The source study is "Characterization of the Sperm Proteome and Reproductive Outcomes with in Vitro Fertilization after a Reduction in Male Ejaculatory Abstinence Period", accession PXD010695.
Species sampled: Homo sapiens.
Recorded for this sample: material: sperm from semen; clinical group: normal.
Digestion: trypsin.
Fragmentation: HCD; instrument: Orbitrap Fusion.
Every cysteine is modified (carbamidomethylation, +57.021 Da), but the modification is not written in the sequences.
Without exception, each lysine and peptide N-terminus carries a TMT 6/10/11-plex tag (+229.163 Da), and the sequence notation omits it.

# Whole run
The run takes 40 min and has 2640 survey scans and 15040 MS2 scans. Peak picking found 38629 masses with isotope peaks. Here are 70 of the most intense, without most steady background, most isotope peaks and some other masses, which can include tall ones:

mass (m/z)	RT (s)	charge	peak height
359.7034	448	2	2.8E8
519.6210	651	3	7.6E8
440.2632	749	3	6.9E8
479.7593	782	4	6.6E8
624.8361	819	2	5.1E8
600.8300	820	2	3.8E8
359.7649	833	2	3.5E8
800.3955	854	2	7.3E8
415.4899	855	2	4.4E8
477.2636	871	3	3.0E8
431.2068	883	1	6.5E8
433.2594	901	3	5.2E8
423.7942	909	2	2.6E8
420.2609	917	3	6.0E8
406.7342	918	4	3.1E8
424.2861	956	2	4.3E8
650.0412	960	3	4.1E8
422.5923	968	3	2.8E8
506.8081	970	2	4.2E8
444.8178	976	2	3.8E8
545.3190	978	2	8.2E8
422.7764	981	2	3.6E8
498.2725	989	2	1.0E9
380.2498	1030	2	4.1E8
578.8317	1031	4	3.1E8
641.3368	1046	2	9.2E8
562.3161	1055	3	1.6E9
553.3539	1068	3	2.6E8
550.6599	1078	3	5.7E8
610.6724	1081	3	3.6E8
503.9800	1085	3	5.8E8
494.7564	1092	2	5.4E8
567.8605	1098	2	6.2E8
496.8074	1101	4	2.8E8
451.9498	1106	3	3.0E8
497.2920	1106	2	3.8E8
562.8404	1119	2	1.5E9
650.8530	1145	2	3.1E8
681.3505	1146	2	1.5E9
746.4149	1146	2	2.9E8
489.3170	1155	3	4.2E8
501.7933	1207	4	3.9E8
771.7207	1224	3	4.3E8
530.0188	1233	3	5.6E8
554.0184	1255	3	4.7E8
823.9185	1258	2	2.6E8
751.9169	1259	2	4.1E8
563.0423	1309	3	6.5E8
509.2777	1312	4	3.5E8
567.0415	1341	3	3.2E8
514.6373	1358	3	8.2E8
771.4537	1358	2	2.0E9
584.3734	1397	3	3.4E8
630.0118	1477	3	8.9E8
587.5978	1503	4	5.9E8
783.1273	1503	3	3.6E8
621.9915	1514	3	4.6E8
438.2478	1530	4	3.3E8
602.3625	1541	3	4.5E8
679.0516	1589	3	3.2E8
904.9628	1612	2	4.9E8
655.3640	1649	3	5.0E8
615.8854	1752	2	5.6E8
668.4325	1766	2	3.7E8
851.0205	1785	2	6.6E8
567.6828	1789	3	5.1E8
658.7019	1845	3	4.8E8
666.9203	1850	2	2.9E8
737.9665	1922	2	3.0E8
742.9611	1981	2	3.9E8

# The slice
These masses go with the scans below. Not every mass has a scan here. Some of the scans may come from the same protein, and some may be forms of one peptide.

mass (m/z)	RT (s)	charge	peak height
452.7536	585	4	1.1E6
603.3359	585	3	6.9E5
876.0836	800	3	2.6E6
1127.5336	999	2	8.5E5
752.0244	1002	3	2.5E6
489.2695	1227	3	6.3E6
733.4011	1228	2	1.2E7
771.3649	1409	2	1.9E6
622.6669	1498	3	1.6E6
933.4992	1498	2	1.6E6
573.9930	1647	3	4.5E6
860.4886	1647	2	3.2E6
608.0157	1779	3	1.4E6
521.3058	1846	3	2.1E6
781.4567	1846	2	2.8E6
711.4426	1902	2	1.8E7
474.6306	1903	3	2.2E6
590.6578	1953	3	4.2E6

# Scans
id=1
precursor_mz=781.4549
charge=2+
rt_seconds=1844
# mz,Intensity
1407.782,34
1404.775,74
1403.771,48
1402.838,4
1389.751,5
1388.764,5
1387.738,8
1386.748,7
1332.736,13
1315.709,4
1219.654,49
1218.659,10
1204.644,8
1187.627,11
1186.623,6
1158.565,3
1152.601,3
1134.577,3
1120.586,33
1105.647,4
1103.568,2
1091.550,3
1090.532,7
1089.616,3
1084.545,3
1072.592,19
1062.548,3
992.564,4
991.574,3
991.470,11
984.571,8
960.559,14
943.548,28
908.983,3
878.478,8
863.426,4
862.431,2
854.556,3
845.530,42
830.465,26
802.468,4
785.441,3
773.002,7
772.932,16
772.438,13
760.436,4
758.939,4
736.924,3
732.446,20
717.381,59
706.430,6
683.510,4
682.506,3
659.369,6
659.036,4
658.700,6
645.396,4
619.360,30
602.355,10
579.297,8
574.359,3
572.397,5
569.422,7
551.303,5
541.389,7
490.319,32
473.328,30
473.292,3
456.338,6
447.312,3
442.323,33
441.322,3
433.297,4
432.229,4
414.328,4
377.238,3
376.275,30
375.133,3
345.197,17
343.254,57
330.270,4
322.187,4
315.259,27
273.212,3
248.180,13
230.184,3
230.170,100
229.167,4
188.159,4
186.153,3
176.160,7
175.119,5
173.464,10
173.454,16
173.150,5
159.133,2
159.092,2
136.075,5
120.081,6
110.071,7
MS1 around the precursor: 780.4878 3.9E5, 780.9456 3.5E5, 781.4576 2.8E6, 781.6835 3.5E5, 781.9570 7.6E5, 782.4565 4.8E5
Labelled peaks:
230.170  cleaved tag
315.259  a(1)
343.254  b(1)
375.133  internal VCD
376.275  y(1)
414.328  a(2)
442.323  b(2)
473.292  y(2)-NH3
490.319  y(2)
574.359  a(3)
602.355  b(3)
619.360  y(3)
717.381  b(4)
732.446  y(4)
802.468  a(5)
830.465  b(5)
845.530  y(5)
943.548  b(6)
960.559  y(6)
1072.592  b(7)
1103.568  y(7)-NH3
1120.586  y(7)
1219.654  y(8)
Suggested sequence: IVCDLIENK
Estimated confidence: 0.99
Source protein: Unconventional myosin-Ie (MYO1E, Q12965)

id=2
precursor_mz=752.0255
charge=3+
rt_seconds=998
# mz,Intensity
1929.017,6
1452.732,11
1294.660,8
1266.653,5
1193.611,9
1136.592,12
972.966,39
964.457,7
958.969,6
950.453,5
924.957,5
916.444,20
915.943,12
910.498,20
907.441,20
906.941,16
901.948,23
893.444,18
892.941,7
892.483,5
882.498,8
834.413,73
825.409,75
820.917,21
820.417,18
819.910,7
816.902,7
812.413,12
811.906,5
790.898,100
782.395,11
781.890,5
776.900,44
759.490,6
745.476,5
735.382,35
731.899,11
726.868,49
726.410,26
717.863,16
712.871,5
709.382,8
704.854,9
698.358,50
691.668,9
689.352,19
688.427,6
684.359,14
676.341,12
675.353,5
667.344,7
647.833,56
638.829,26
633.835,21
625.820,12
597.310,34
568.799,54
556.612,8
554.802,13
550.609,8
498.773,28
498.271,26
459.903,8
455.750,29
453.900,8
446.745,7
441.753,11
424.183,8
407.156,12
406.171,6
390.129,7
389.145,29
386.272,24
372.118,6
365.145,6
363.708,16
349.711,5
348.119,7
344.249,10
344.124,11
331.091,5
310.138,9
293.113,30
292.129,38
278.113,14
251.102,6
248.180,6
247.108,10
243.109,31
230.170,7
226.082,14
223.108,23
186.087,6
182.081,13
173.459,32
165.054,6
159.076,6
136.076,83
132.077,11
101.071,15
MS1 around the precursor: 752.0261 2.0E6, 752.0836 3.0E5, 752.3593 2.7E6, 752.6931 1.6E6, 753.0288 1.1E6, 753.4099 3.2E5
Labelled peaks:
101.071  immonium Q
136.076  immonium Y
159.076  internal GT
182.081  y(1)
186.087  internal GQ
223.108  internal SY-CO
230.170  cleaved tag
243.109  internal NQ
251.102  internal SY
278.113  internal YN
292.129  y(2)-H2O
293.113  y(2)-NH3
310.138  y(2)
363.708  b(5)^2+
365.145  internal SYN
386.272  b(1)
406.171  y(3)-H2O
407.156  y(3)-NH3
424.183  y(3)
446.745  b(7)-H2O^2+
455.750  b(7)^2+
568.799  b(9)^2+
597.310  b(10)^2+
638.829  b(11)-H2O^2+
647.833  b(11)^2+
689.352  b(12)-H2O^2+
698.358  b(12)^2+
709.382  b(5)-NH3
717.863  b(13)-H2O^2+
726.410  b(5)
726.868  b(13)^2+
781.890  b(14)-H2O^2+
790.898  b(14)^2+
825.409  b(15)-H2O^2+
834.413  b(15)^2+
882.498  a(7)
892.483  b(7)-H2O
906.941  b(16)-H2O^2+
907.441  b(16)-H2O^2+ isotope
910.498  b(7)
915.943  b(16)^2+
916.444  b(16)^2+ isotope
964.457  b(17)-NH3^2+
972.966  b(17)^2+
1136.592  b(9)
1193.611  b(10)
1294.660  b(11)
1452.732  b(13)
Suggested sequence: RPGGEPSPEGTTGQSYNQY
Estimated confidence: 0.99
Source protein: Fibronectin (FN1, P02751)

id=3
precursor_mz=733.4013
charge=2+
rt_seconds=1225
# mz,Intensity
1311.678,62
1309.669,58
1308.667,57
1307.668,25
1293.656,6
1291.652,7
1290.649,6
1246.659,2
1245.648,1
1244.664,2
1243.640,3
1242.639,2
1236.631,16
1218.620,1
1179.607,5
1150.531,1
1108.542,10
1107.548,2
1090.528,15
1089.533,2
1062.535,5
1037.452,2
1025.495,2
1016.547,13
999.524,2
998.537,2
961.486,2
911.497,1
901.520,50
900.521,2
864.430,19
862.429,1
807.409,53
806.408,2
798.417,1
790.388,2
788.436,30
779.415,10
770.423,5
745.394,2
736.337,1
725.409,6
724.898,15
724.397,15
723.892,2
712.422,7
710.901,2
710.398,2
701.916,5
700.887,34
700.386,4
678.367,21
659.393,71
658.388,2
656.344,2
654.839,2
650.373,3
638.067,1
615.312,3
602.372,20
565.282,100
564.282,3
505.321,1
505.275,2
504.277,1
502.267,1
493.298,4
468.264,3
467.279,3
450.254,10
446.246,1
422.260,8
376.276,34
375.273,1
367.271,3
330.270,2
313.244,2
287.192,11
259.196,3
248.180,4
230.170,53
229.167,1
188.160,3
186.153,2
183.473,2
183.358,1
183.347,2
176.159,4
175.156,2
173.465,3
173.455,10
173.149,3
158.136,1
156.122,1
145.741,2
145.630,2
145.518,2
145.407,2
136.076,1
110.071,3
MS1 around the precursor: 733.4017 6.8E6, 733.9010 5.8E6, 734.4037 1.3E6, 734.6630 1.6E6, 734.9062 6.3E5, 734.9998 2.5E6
Labelled peaks:
136.076  immonium Y
230.170  cleaved tag
259.196  a(1)
287.192  b(1)
376.276  y(1)
422.260  a(2)
450.254  b(2)
505.321  y(2)
565.282  b(3)
602.372  y(3)
650.373  a(4)
659.393  y(4)
678.367  b(4)
724.397  parent-H2O^2+
724.898  parent-H2O^2+ isotope
770.423  y(5)-H2O
779.415  a(5)
788.436  y(5)
807.409  b(5)
864.430  b(6)
901.520  y(6)
961.486  b(7)
998.537  y(7)-H2O
999.524  y(7)-NH3
1016.547  y(7)
1062.535  a(8)
1090.528  b(8)
1179.607  y(8)
Suggested sequence: GYDIEGPEK
Estimated confidence: 0.99
Source protein: Cilia- and flagella-associated protein 95 (CFAP95, Q5VTT2)

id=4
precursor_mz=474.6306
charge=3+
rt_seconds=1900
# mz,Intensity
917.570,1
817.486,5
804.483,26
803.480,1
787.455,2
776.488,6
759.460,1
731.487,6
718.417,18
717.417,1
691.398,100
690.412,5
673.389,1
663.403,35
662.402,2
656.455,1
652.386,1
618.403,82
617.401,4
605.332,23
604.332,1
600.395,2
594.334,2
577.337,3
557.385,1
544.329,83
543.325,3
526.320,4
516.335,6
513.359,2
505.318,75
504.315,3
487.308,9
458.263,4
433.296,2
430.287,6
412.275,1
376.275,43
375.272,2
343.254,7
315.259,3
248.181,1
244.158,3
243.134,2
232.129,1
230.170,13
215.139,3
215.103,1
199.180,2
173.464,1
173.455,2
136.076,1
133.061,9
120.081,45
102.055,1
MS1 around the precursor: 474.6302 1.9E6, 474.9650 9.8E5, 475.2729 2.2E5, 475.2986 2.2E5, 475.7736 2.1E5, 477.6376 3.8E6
Labelled peaks:
102.055  immonium E
120.081  immonium F
215.139  internal LE-CO
230.170  cleaved tag
243.134  internal LE
244.158  y(2)-H2O^2+
315.259  a(1)
343.254  b(1)
376.275  y(1)
412.275  b(2)-H2O
430.287  b(2)
487.308  y(2)-H2O
505.318  y(2)
516.335  a(3)
526.320  b(3)-H2O
544.329  b(3)
600.395  y(3)-H2O
618.403  y(3)
663.403  a(4)
673.389  b(4)-H2O
691.398  b(4)
731.487  y(4)
776.488  a(5)
787.455  b(5)-NH3
804.483  b(5)
917.570  b(6)
Suggested sequence: ISNFLLEK
Estimated confidence: 0.99
Source protein: Unconventional myosin-Ie (MYO1E, Q12965) (or a close relative)

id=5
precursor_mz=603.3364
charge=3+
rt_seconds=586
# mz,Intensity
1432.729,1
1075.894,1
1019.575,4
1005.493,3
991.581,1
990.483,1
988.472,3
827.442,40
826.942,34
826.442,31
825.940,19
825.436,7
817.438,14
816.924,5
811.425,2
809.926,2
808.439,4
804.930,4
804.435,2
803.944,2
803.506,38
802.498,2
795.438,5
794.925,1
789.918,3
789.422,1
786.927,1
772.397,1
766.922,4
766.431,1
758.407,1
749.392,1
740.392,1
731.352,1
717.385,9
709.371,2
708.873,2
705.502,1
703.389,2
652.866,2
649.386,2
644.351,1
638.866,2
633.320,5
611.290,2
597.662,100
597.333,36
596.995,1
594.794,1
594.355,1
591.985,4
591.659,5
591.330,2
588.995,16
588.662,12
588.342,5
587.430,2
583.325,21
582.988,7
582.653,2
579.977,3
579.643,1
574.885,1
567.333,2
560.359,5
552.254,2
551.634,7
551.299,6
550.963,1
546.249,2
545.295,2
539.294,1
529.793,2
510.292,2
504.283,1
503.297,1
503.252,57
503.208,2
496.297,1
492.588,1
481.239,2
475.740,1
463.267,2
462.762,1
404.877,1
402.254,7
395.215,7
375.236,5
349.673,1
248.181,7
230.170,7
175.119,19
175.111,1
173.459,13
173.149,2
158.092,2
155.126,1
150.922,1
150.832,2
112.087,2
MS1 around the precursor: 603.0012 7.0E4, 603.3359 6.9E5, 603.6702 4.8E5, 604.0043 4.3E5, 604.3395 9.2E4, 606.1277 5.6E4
Labelled peaks:
112.087  immonium R-NH3
158.092  y(1)-NH3
175.119  y(1)
230.170  cleaved tag
375.236  y(3)
395.215  y(6)^2+
402.254  b(3)^2+
503.252  y(8)^2+
504.283  y(4)
510.292  b(5)^2+
552.254  y(9)-NH3^2+
587.430  b(1)
588.342  b(6)^2+
597.333  parent-H2O^3+
597.662  parent-NH3^3+
611.290  y(10)^2+
633.320  y(5)
644.351  b(7)-NH3^2+
652.866  b(7)^2+
708.873  b(8)-NH3^2+
709.371  b(8)-NH3^2+ isotope
717.385  b(8)^2+
758.407  b(9)-NH3^2+
766.922  b(9)^2+
772.397  y(6)-NH3
789.422  y(6)
803.506  b(3)
808.439  b(10)-H2O^2+
817.438  b(10)^2+
988.472  y(8)-NH3
991.581  a(5)
1005.493  y(8)
1019.575  b(5)
Suggested sequence: KTDSEREEVTR
Estimated confidence: 0.99
Source protein: Glutamate-rich protein 3 (ERICH3, Q5RHP9)

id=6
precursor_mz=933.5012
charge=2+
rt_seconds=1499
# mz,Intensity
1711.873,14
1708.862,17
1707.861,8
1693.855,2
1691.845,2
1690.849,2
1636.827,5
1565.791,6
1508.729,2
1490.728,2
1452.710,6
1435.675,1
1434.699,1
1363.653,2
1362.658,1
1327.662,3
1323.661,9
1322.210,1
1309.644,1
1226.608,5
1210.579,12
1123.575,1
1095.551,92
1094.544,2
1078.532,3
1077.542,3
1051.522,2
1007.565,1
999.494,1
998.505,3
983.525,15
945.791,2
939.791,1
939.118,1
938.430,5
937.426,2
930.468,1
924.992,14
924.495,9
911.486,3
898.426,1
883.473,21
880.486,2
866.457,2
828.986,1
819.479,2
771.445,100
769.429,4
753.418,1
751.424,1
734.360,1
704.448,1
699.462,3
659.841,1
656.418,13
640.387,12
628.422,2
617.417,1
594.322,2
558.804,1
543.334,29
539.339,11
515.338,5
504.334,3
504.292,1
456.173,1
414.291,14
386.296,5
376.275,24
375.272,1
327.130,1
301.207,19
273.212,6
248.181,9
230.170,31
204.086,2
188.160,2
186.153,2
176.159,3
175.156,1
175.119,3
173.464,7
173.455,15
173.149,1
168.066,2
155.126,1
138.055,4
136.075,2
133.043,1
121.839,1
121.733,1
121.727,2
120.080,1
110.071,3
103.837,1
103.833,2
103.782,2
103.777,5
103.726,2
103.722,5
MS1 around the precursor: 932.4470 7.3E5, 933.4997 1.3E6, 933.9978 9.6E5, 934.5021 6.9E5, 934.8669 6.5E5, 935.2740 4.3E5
Labelled peaks:
136.075  immonium Y
230.170  cleaved tag
273.212  a(1)
301.207  b(1)
327.130  internal PDN
376.275  y(1)
386.296  a(2)
414.291  b(2)
456.173  internal PDNE
515.338  a(3)
539.339  y(2)
543.334  b(3)
628.422  a(4)
640.387  y(3)
656.418  b(4)
751.424  y(4)-H2O
769.429  y(4)
771.445  b(5)
883.473  y(5)
924.495  parent-H2O^2+
924.992  parent-NH3^2+
983.525  b(7)
998.505  y(6)
1077.542  y(7)-H2O
1078.532  y(7)-NH3
1095.551  y(7)
1210.579  y(8)
1226.608  b(9)
1309.644  b(10)-H2O
1323.661  y(9)
1327.662  b(10)
1434.699  y(10)-H2O
1435.675  y(10)-NH3
1452.710  y(10)
1490.728  b(11)
1565.791  y(11)
Suggested sequence: ALELDPDNETYK
Estimated confidence: 0.99
Source protein: Small glutamine-rich tetratricopeptide repeat-containing protein alpha (SGTA, O43765)

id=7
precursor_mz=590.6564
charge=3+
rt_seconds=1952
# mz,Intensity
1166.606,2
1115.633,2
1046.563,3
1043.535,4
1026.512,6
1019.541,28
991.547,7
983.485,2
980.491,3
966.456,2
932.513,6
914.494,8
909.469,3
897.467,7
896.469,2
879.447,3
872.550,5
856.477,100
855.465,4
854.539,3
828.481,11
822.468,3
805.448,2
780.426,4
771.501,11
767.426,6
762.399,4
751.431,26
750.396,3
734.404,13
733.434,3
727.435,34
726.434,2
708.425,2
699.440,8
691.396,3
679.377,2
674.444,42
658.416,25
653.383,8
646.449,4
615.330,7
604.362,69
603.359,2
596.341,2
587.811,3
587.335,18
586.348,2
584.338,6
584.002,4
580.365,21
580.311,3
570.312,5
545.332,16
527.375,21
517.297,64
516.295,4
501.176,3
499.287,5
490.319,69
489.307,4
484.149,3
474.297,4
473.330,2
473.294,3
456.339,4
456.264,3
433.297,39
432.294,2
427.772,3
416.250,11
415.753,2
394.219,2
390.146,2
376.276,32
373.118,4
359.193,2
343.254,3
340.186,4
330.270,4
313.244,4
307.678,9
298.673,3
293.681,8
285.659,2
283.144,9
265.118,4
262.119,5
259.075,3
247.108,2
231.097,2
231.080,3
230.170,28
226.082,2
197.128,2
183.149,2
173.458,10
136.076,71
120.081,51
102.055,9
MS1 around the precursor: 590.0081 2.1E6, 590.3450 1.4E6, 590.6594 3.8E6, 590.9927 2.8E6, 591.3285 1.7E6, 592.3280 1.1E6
Labelled peaks:
102.055  immonium E
120.081  immonium F
136.076  immonium Y
230.170  cleaved tag
262.119  internal FN
340.186  internal PIE
376.276  y(1)
416.250  b(1)
473.294  y(2)-NH3
489.307  a(2)
490.319  y(2)
499.287  b(2)-H2O
517.297  b(2)
586.348  y(3)-H2O
587.335  y(3)-NH3
596.341  b(3)-H2O
604.362  y(3)
699.440  a(4)
727.435  b(4)
734.404  y(4)-NH3
751.431  y(4)
828.481  a(5)
856.477  b(5)
897.467  y(5)-NH3
914.494  y(5)
991.547  a(6)
1019.541  b(6)
1026.512  y(6)-NH3
1043.535  y(6)
1166.606  b(7)
Suggested sequence: WTPIEYFNNK
Estimated confidence: 0.90
Source protein: Unconventional myosin-Ie (MYO1E, Q12965)

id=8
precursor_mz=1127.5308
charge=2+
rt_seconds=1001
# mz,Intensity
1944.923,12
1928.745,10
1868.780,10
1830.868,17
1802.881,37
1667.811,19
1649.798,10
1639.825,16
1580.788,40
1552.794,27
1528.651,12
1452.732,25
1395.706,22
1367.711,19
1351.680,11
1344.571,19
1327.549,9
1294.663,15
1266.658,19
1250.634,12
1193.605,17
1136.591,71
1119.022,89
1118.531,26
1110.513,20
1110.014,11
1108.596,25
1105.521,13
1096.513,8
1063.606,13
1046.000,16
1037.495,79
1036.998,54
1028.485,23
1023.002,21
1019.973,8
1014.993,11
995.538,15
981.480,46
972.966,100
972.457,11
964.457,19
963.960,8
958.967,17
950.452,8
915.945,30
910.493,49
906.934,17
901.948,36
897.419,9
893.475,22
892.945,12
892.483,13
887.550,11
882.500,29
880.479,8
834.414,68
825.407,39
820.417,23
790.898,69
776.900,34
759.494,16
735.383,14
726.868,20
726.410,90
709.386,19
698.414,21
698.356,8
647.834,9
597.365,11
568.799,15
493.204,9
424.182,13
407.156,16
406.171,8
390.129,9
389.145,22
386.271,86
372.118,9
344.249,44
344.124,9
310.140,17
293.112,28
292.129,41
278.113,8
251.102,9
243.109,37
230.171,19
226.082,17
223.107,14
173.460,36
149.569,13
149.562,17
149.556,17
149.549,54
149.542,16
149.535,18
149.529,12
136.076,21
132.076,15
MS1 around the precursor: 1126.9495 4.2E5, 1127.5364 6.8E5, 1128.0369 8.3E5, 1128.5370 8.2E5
Same neutral mass as scan 2, in a different charge state and at about the same time. Shared peaks include that scan's b(13), b(13)^2+, b(14)^2+, b(15)^2+, b(16)^2+, b(17)^2+, y(2) and y(3).
Labelled peaks:
136.076  immonium Y
223.107  internal SY-CO
230.171  cleaved tag
243.109  internal NQ
251.102  internal SY
278.113  internal YN
292.129  y(2)-H2O
293.112  y(2)-NH3
310.140  y(2)
386.271  b(1)
406.171  y(3)-H2O
407.156  y(3)-NH3
424.182  y(3)
493.204  internal QSYN
568.799  b(9)^2+
597.365  b(4)
647.834  b(11)^2+
698.356  b(12)^2+
698.414  a(5)
709.386  b(5)-NH3
726.410  b(5)
726.868  b(13)^2+
790.898  b(14)^2+
825.407  b(15)-H2O^2+
834.414  b(15)^2+
882.500  a(7)
892.483  b(7)-H2O
893.475  b(7)-NH3
906.934  b(16)-H2O^2+
910.493  b(7)
915.945  b(16)^2+
963.960  b(17)-H2O^2+
964.457  b(17)-NH3^2+
972.966  b(17)^2+
1028.485  b(18)-NH3^2+
1036.998  b(18)^2+
1037.495  b(18)^2+ isotope
1108.596  a(9)
1118.531  parent-H2O^2+
1119.022  parent-NH3^2+
1136.591  b(9)
1193.605  b(10)
1266.658  a(11)
1294.663  b(11)
1327.549  y(12)-NH3
1344.571  y(12)
1367.711  a(12)
1395.706  b(12)
1452.732  b(13)
1528.651  y(14)
1552.794  a(14)
1580.788  b(14)
1639.825  a(15)
1649.798  b(15)-H2O
1667.811  b(15)
1802.881  a(16)
1830.868  b(16)
1868.780  y(18)
1944.923  b(17)
Suggested sequence: RPGGEPSPEGTTGQSYNQY
Estimated confidence: 0.99
Source protein: Fibronectin (FN1, P02751)

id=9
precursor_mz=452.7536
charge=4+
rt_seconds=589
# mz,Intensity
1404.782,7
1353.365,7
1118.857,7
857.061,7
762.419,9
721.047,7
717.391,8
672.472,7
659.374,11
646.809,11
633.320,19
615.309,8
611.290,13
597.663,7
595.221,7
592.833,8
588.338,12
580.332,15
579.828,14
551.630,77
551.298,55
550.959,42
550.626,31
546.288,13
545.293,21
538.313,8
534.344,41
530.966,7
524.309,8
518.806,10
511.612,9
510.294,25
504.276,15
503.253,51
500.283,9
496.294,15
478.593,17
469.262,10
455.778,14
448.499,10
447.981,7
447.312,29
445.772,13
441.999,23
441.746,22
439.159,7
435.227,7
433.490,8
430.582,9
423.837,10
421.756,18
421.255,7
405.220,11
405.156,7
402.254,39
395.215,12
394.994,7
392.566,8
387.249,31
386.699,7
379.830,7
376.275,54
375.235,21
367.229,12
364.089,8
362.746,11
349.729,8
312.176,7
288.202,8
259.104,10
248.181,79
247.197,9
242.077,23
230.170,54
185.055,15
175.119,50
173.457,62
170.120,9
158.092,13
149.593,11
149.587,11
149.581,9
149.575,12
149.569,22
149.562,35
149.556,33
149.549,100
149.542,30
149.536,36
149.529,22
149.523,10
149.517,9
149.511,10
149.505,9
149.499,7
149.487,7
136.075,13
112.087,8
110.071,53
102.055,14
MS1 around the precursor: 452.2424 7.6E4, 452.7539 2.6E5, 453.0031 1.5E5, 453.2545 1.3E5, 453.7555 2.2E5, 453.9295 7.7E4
Same neutral mass as scan 5, at another charge and at about the same time. Recurring here: that scan's b(8)^2+, y(1), y(3), y(4), y(5), y(6)^2+, y(8)^2+ and y(10)^2+.
Labelled peaks:
102.055  immonium E
112.087  immonium R-NH3
158.092  y(1)-NH3
175.119  y(1)
230.170  cleaved tag
375.235  y(3)
386.699  y(6)-NH3^2+
392.566  b(6)^3+
395.215  y(6)^2+
402.254  b(3)^2+
445.772  b(4)^2+
448.499  parent-NH3^4+
478.593  b(8)^3+
503.253  y(8)^2+
504.276  y(4)
510.294  b(5)^2+
511.612  b(9)^3+
545.293  b(10)^3+
579.828  b(6)-NH3^2+
580.332  b(6)-NH3^2+ isotope
588.338  b(6)^2+
611.290  y(10)^2+
615.309  y(5)-H2O
633.320  y(5)
717.391  b(8)^2+
Suggested sequence: KTDSEREEVTR
Estimated confidence: 0.99
Source protein: Glutamate-rich protein 3 (ERICH3, Q5RHP9)

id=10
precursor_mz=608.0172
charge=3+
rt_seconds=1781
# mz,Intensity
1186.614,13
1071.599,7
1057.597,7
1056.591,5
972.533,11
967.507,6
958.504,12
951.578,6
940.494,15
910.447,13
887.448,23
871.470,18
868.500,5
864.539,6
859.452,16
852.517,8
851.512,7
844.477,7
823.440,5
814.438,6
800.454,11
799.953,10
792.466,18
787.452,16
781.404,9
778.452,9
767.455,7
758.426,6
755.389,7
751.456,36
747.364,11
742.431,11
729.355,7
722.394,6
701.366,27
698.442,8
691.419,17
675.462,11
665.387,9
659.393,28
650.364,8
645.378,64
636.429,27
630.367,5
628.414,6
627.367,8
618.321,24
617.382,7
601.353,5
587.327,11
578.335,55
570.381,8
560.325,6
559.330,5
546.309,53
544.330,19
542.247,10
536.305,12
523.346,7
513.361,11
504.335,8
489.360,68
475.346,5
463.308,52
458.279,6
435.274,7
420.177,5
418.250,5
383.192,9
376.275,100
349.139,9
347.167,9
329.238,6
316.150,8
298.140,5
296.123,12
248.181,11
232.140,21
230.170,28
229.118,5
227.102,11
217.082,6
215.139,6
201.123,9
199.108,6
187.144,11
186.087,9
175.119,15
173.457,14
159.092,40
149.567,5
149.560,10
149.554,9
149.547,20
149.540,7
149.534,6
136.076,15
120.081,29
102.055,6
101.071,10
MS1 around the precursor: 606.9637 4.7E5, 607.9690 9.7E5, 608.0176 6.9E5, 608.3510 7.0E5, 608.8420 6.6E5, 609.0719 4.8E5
Labelled peaks:
101.071  immonium Q
102.055  immonium E
120.081  immonium F
230.170  cleaved tag
298.140  internal SLD-H2O
316.150  internal SLD
329.238  b(1)
376.275  y(1)
489.360  y(2)
542.247  internal PESLD
544.330  b(3)
617.382  a(4)
627.367  b(4)-H2O
636.429  y(3)
645.378  b(4)
742.431  b(5)
751.456  y(4)
864.539  y(5)
871.470  b(6)
940.494  b(7)-H2O
951.578  y(6)
958.504  b(7)
1186.614  b(9)
Suggested sequence: VSQTPESLDFLK
Estimated confidence: 0.99
Source protein: Unconventional myosin-Ie (MYO1E, Q12965)
Likely also present: LGIGQSQEMNTLFR (3+, m/z 608.33): y(1) 175.119, y(3) 435.274, b(3) 513.361, b(4) 570.381, y(5) 650.364, b(5) 698.442, y(6) 781.404, y(7) 910.447

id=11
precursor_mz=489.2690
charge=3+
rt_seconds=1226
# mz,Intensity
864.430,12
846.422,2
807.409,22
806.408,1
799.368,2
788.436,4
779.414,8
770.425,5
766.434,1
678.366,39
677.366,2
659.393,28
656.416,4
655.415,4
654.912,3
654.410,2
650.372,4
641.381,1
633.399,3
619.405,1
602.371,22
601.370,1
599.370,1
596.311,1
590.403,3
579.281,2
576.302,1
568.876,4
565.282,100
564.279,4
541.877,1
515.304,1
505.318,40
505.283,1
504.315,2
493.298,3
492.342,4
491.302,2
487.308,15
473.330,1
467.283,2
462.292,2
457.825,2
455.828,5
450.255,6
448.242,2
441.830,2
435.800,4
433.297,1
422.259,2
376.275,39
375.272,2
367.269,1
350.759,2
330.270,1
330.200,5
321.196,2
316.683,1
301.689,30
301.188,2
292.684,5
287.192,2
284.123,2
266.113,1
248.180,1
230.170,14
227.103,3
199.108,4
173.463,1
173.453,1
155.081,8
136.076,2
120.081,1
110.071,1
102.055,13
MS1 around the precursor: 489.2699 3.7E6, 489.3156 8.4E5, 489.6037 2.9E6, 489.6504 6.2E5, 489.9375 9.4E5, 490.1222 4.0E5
The same neutral mass as scan 3, in a different charge state and at about the same time. Shared peaks include scan 3's b(4), b(5), b(6), y(1), y(2), y(3), y(4) and y(5).
Labelled peaks:
102.055  immonium E
136.076  immonium Y
155.081  internal GP
199.108  internal PE-CO
227.103  internal PE
230.170  cleaved tag
266.113  internal EGP-H2O
284.123  internal EGP
287.192  b(1)
292.684  y(3)-H2O^2+
301.689  y(3)^2+
321.196  y(4)-H2O^2+
330.200  y(4)^2+
376.275  y(1)
422.259  a(2)
450.255  b(2)
487.308  y(2)-H2O
505.318  y(2)
565.282  b(3)
602.371  y(3)
641.381  y(4)-H2O
650.372  a(4)
659.393  y(4)
678.366  b(4)
770.425  y(5)-H2O
779.414  a(5)
788.436  y(5)
807.409  b(5)
846.422  b(6)-H2O
864.430  b(6)
Suggested sequence: GYDIEGPEK
Estimated confidence: 0.99
Source protein: Cilia- and flagella-associated protein 95 (CFAP95, Q5VTT2)

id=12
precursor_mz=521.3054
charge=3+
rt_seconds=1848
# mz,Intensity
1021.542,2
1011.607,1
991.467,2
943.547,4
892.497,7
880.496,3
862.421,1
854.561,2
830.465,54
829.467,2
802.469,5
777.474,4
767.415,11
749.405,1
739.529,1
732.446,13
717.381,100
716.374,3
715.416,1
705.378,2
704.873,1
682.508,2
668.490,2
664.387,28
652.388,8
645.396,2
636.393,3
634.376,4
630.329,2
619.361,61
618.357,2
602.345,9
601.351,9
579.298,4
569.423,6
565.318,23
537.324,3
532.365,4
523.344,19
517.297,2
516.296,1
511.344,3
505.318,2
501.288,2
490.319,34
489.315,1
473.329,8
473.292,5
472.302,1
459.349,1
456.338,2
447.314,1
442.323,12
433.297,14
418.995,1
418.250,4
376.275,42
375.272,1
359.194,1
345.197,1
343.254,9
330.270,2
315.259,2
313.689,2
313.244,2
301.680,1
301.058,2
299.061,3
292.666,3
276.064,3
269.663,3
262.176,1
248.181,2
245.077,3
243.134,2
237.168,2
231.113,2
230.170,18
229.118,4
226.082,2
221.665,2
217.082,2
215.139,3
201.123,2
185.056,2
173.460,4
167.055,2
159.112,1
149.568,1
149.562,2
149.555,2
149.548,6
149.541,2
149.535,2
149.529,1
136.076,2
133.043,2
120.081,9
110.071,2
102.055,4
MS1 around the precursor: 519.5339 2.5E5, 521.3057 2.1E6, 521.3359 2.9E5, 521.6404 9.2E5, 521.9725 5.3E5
Same neutral mass as scan 1, in a different charge state and at about the same time. The peaks in common include scan 1's b(2), b(4), b(5), b(6), y(1), y(2), y(3) and y(4).
Labelled peaks:
102.055  immonium E
133.043  immonium C(cam)
201.123  internal DL-CO
215.139  internal IE-CO
229.118  internal DL
230.170  cleaved tag
243.134  internal IE
276.064  internal CD
315.259  a(1)
343.254  b(1)
376.275  y(1)
442.323  b(2)
473.292  y(2)-NH3
490.319  y(2)
601.351  y(3)-H2O
619.361  y(3)
715.416  y(4)-NH3
717.381  b(4)
732.446  y(4)
802.469  a(5)
830.465  b(5)
943.547  b(6)
Suggested sequence: IVCDLIENK
Estimated confidence: 0.99
Source protein: Unconventional myosin-Ie (MYO1E, Q12965)

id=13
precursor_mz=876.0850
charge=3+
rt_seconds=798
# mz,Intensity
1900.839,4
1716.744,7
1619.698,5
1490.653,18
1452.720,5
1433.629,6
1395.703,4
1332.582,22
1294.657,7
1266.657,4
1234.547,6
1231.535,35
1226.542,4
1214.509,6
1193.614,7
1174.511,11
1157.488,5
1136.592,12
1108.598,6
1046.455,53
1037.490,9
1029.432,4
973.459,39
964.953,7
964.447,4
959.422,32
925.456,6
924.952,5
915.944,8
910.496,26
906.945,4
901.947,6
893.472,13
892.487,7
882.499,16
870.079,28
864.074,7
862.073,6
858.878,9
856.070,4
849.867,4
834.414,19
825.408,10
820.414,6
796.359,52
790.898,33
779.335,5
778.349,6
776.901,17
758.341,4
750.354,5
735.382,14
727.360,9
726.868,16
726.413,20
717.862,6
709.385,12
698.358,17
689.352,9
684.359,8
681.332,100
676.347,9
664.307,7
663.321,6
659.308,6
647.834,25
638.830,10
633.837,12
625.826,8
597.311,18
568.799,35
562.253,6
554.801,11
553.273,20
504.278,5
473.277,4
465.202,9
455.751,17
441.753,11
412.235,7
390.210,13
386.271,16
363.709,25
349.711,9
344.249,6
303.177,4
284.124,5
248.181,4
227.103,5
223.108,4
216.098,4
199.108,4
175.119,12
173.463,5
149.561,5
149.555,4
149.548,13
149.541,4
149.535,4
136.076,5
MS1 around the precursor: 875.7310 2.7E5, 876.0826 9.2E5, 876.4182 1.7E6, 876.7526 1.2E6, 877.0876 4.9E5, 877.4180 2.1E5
Compared with scan 2, this peptide measures about 372.18 Da heavier. The peaks in common include scan 2's b(11), b(11)^2+, b(12)^2+, b(13), b(13)^2+, b(14)^2+, b(15)^2+ and b(16)^2+. Moved by the same mass: scan 2's y(3) to 796.359 (y(6) here).
Labelled peaks:
136.076  immonium Y
175.119  y(1)
199.108  internal EP-CO
216.098  internal QS
227.103  internal EP
284.124  internal GEP
303.177  y(2)
363.709  b(5)^2+
386.271  b(1)
390.210  y(3)
412.235  b(6)^2+
455.751  b(7)^2+
504.278  b(8)^2+
553.273  y(4)
568.799  b(9)^2+
597.311  b(10)^2+
638.830  b(11)-H2O^2+
647.834  b(11)^2+
663.321  y(5)-H2O
664.307  y(5)-NH3
681.332  y(5)
689.352  b(12)-H2O^2+
698.358  b(12)^2+
709.385  b(5)-NH3
717.862  b(13)-H2O^2+
726.413  b(5)
726.868  b(13)^2+
778.349  y(6)-H2O
779.335  y(6)-NH3
790.898  b(14)^2+
796.359  y(6)
825.408  b(15)-H2O^2+
834.414  b(15)^2+
849.867  y(15)-H2O^2+
858.878  y(15)^2+
870.079  parent-H2O^3+
882.499  a(7)
892.487  b(7)-H2O
893.472  b(7)-NH3
906.945  b(16)-H2O^2+
910.496  b(7)
915.944  b(16)^2+
959.422  y(7)
964.447  b(17)-H2O^2+
964.953  b(17)-NH3^2+
973.459  b(17)^2+
1029.432  y(8)-NH3
1037.490  b(18)^2+
1046.455  y(8)
1108.598  a(9)
1136.592  b(9)
1157.488  y(9)-NH3
1174.511  y(9)
1193.614  b(10)
1214.509  y(10)-NH3
1231.535  y(10)
1266.657  a(11)
1294.657  b(11)
1332.582  y(11)
1395.703  b(12)
1433.629  y(12)
1452.720  b(13)
1490.653  y(13)
1619.698  y(14)
1716.744  y(15)
1900.839  y(17)
Suggested sequence: RPGGEPSPEGTTGQSYN(+0.98)QYSQR
Estimated confidence: 0.99
Source protein: Fibronectin (FN1, P02751)

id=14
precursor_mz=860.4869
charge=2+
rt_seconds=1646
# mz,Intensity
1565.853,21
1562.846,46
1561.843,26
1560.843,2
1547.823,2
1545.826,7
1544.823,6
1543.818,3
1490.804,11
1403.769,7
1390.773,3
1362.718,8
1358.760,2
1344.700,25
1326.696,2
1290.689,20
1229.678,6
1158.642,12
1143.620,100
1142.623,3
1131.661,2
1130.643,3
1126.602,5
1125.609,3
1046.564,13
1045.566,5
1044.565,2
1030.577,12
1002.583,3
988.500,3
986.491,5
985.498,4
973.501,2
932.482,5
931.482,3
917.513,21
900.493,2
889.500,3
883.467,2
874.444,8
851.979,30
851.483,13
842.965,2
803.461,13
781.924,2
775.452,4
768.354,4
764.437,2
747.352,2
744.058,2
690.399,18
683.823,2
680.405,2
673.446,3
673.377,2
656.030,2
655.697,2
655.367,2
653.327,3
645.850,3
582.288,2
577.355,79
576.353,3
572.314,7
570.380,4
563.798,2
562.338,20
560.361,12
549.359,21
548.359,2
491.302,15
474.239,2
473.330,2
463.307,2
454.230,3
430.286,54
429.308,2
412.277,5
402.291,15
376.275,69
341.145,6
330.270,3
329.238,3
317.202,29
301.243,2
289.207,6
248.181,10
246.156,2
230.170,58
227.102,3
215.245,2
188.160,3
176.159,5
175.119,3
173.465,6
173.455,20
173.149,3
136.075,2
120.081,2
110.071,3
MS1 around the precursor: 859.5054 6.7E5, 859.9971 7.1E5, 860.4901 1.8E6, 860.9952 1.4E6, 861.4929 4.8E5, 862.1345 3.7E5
Labelled peaks:
120.081  immonium F
227.102  internal PE
230.170  cleaved tag
289.207  a(1)
317.202  b(1)
341.145  internal PEN
376.275  y(1)
402.291  a(2)
412.277  b(2)-H2O
430.286  b(2)
454.230  internal PENL
491.302  y(2)
549.359  a(3)
562.338  y(3)
563.798  y(8)-NH3^2+
572.314  y(8)^2+
577.355  b(3)
582.288  internal PENLQ
645.850  y(9)^2+
653.327  internal PENLQA
673.377  y(4)-NH3
690.399  y(4)
851.483  parent-H2O^2+
851.979  parent-NH3^2+
900.493  y(6)-NH3
1002.583  a(7)
1030.577  b(7)
1046.564  y(7)
1125.609  y(8)-H2O
1126.602  y(8)-NH3
1130.643  a(8)
1143.620  y(8)
1158.642  b(8)
1229.678  b(9)
1290.689  y(9)
1326.696  b(10)-H2O
1344.700  b(10)
1403.769  y(10)
Suggested sequence: SLFPENLQADK
Estimated confidence: 0.99
Source protein: Unconventional myosin-Ie (MYO1E, Q12965)

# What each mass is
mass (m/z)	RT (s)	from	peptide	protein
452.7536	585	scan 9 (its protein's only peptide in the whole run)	KTDSEREEVTR	ERICH3 (rests on one peptide)
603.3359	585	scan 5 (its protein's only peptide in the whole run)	KTDSEREEVTR	ERICH3 (rests on one peptide)
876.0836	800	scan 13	RPGGEPSPEGTTGQSYN(+0.98)QYSQR	FN1
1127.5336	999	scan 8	RPGGEPSPEGTTGQSYNQY	FN1
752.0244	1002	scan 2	RPGGEPSPEGTTGQSYNQY	FN1
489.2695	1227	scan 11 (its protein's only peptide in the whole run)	GYDIEGPEK	CFAP95 (rests on one peptide)
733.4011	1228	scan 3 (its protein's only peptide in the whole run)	GYDIEGPEK	CFAP95 (rests on one peptide)
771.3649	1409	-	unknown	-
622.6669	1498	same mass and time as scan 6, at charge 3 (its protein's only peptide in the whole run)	ALELDPDNETYK	SGTA (rests on one peptide)
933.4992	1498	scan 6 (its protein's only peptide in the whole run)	ALELDPDNETYK	SGTA (rests on one peptide)
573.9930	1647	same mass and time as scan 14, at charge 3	SLFPENLQADK	MYO1E
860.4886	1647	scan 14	SLFPENLQADK	MYO1E
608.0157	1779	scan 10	VSQTPESLDFLK	MYO1E
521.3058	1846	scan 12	IVCDLIENK	MYO1E
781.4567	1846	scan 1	IVCDLIENK	MYO1E
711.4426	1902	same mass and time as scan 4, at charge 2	ISNFLLEK	MYO1E (or a close relative)
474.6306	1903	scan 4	ISNFLLEK	MYO1E (or a close relative)
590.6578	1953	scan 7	WTPIEYFNNK	MYO1E

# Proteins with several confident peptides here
- Scans 1, 4, 7, 10, 12 and 14: 5 peptides of Unconventional myosin-Ie (MYO1E, Q12965). These scans cover residues 189-196, 435-453, 544-554 and 1008-1019 of its 1108 residues. 1 of the peptides could also come from a close relative.
- Scans 2, 8 and 13: 2 peptides of Fibronectin (FN1, P02751). These scans cover residues 2426-2447 of its 2477 residues.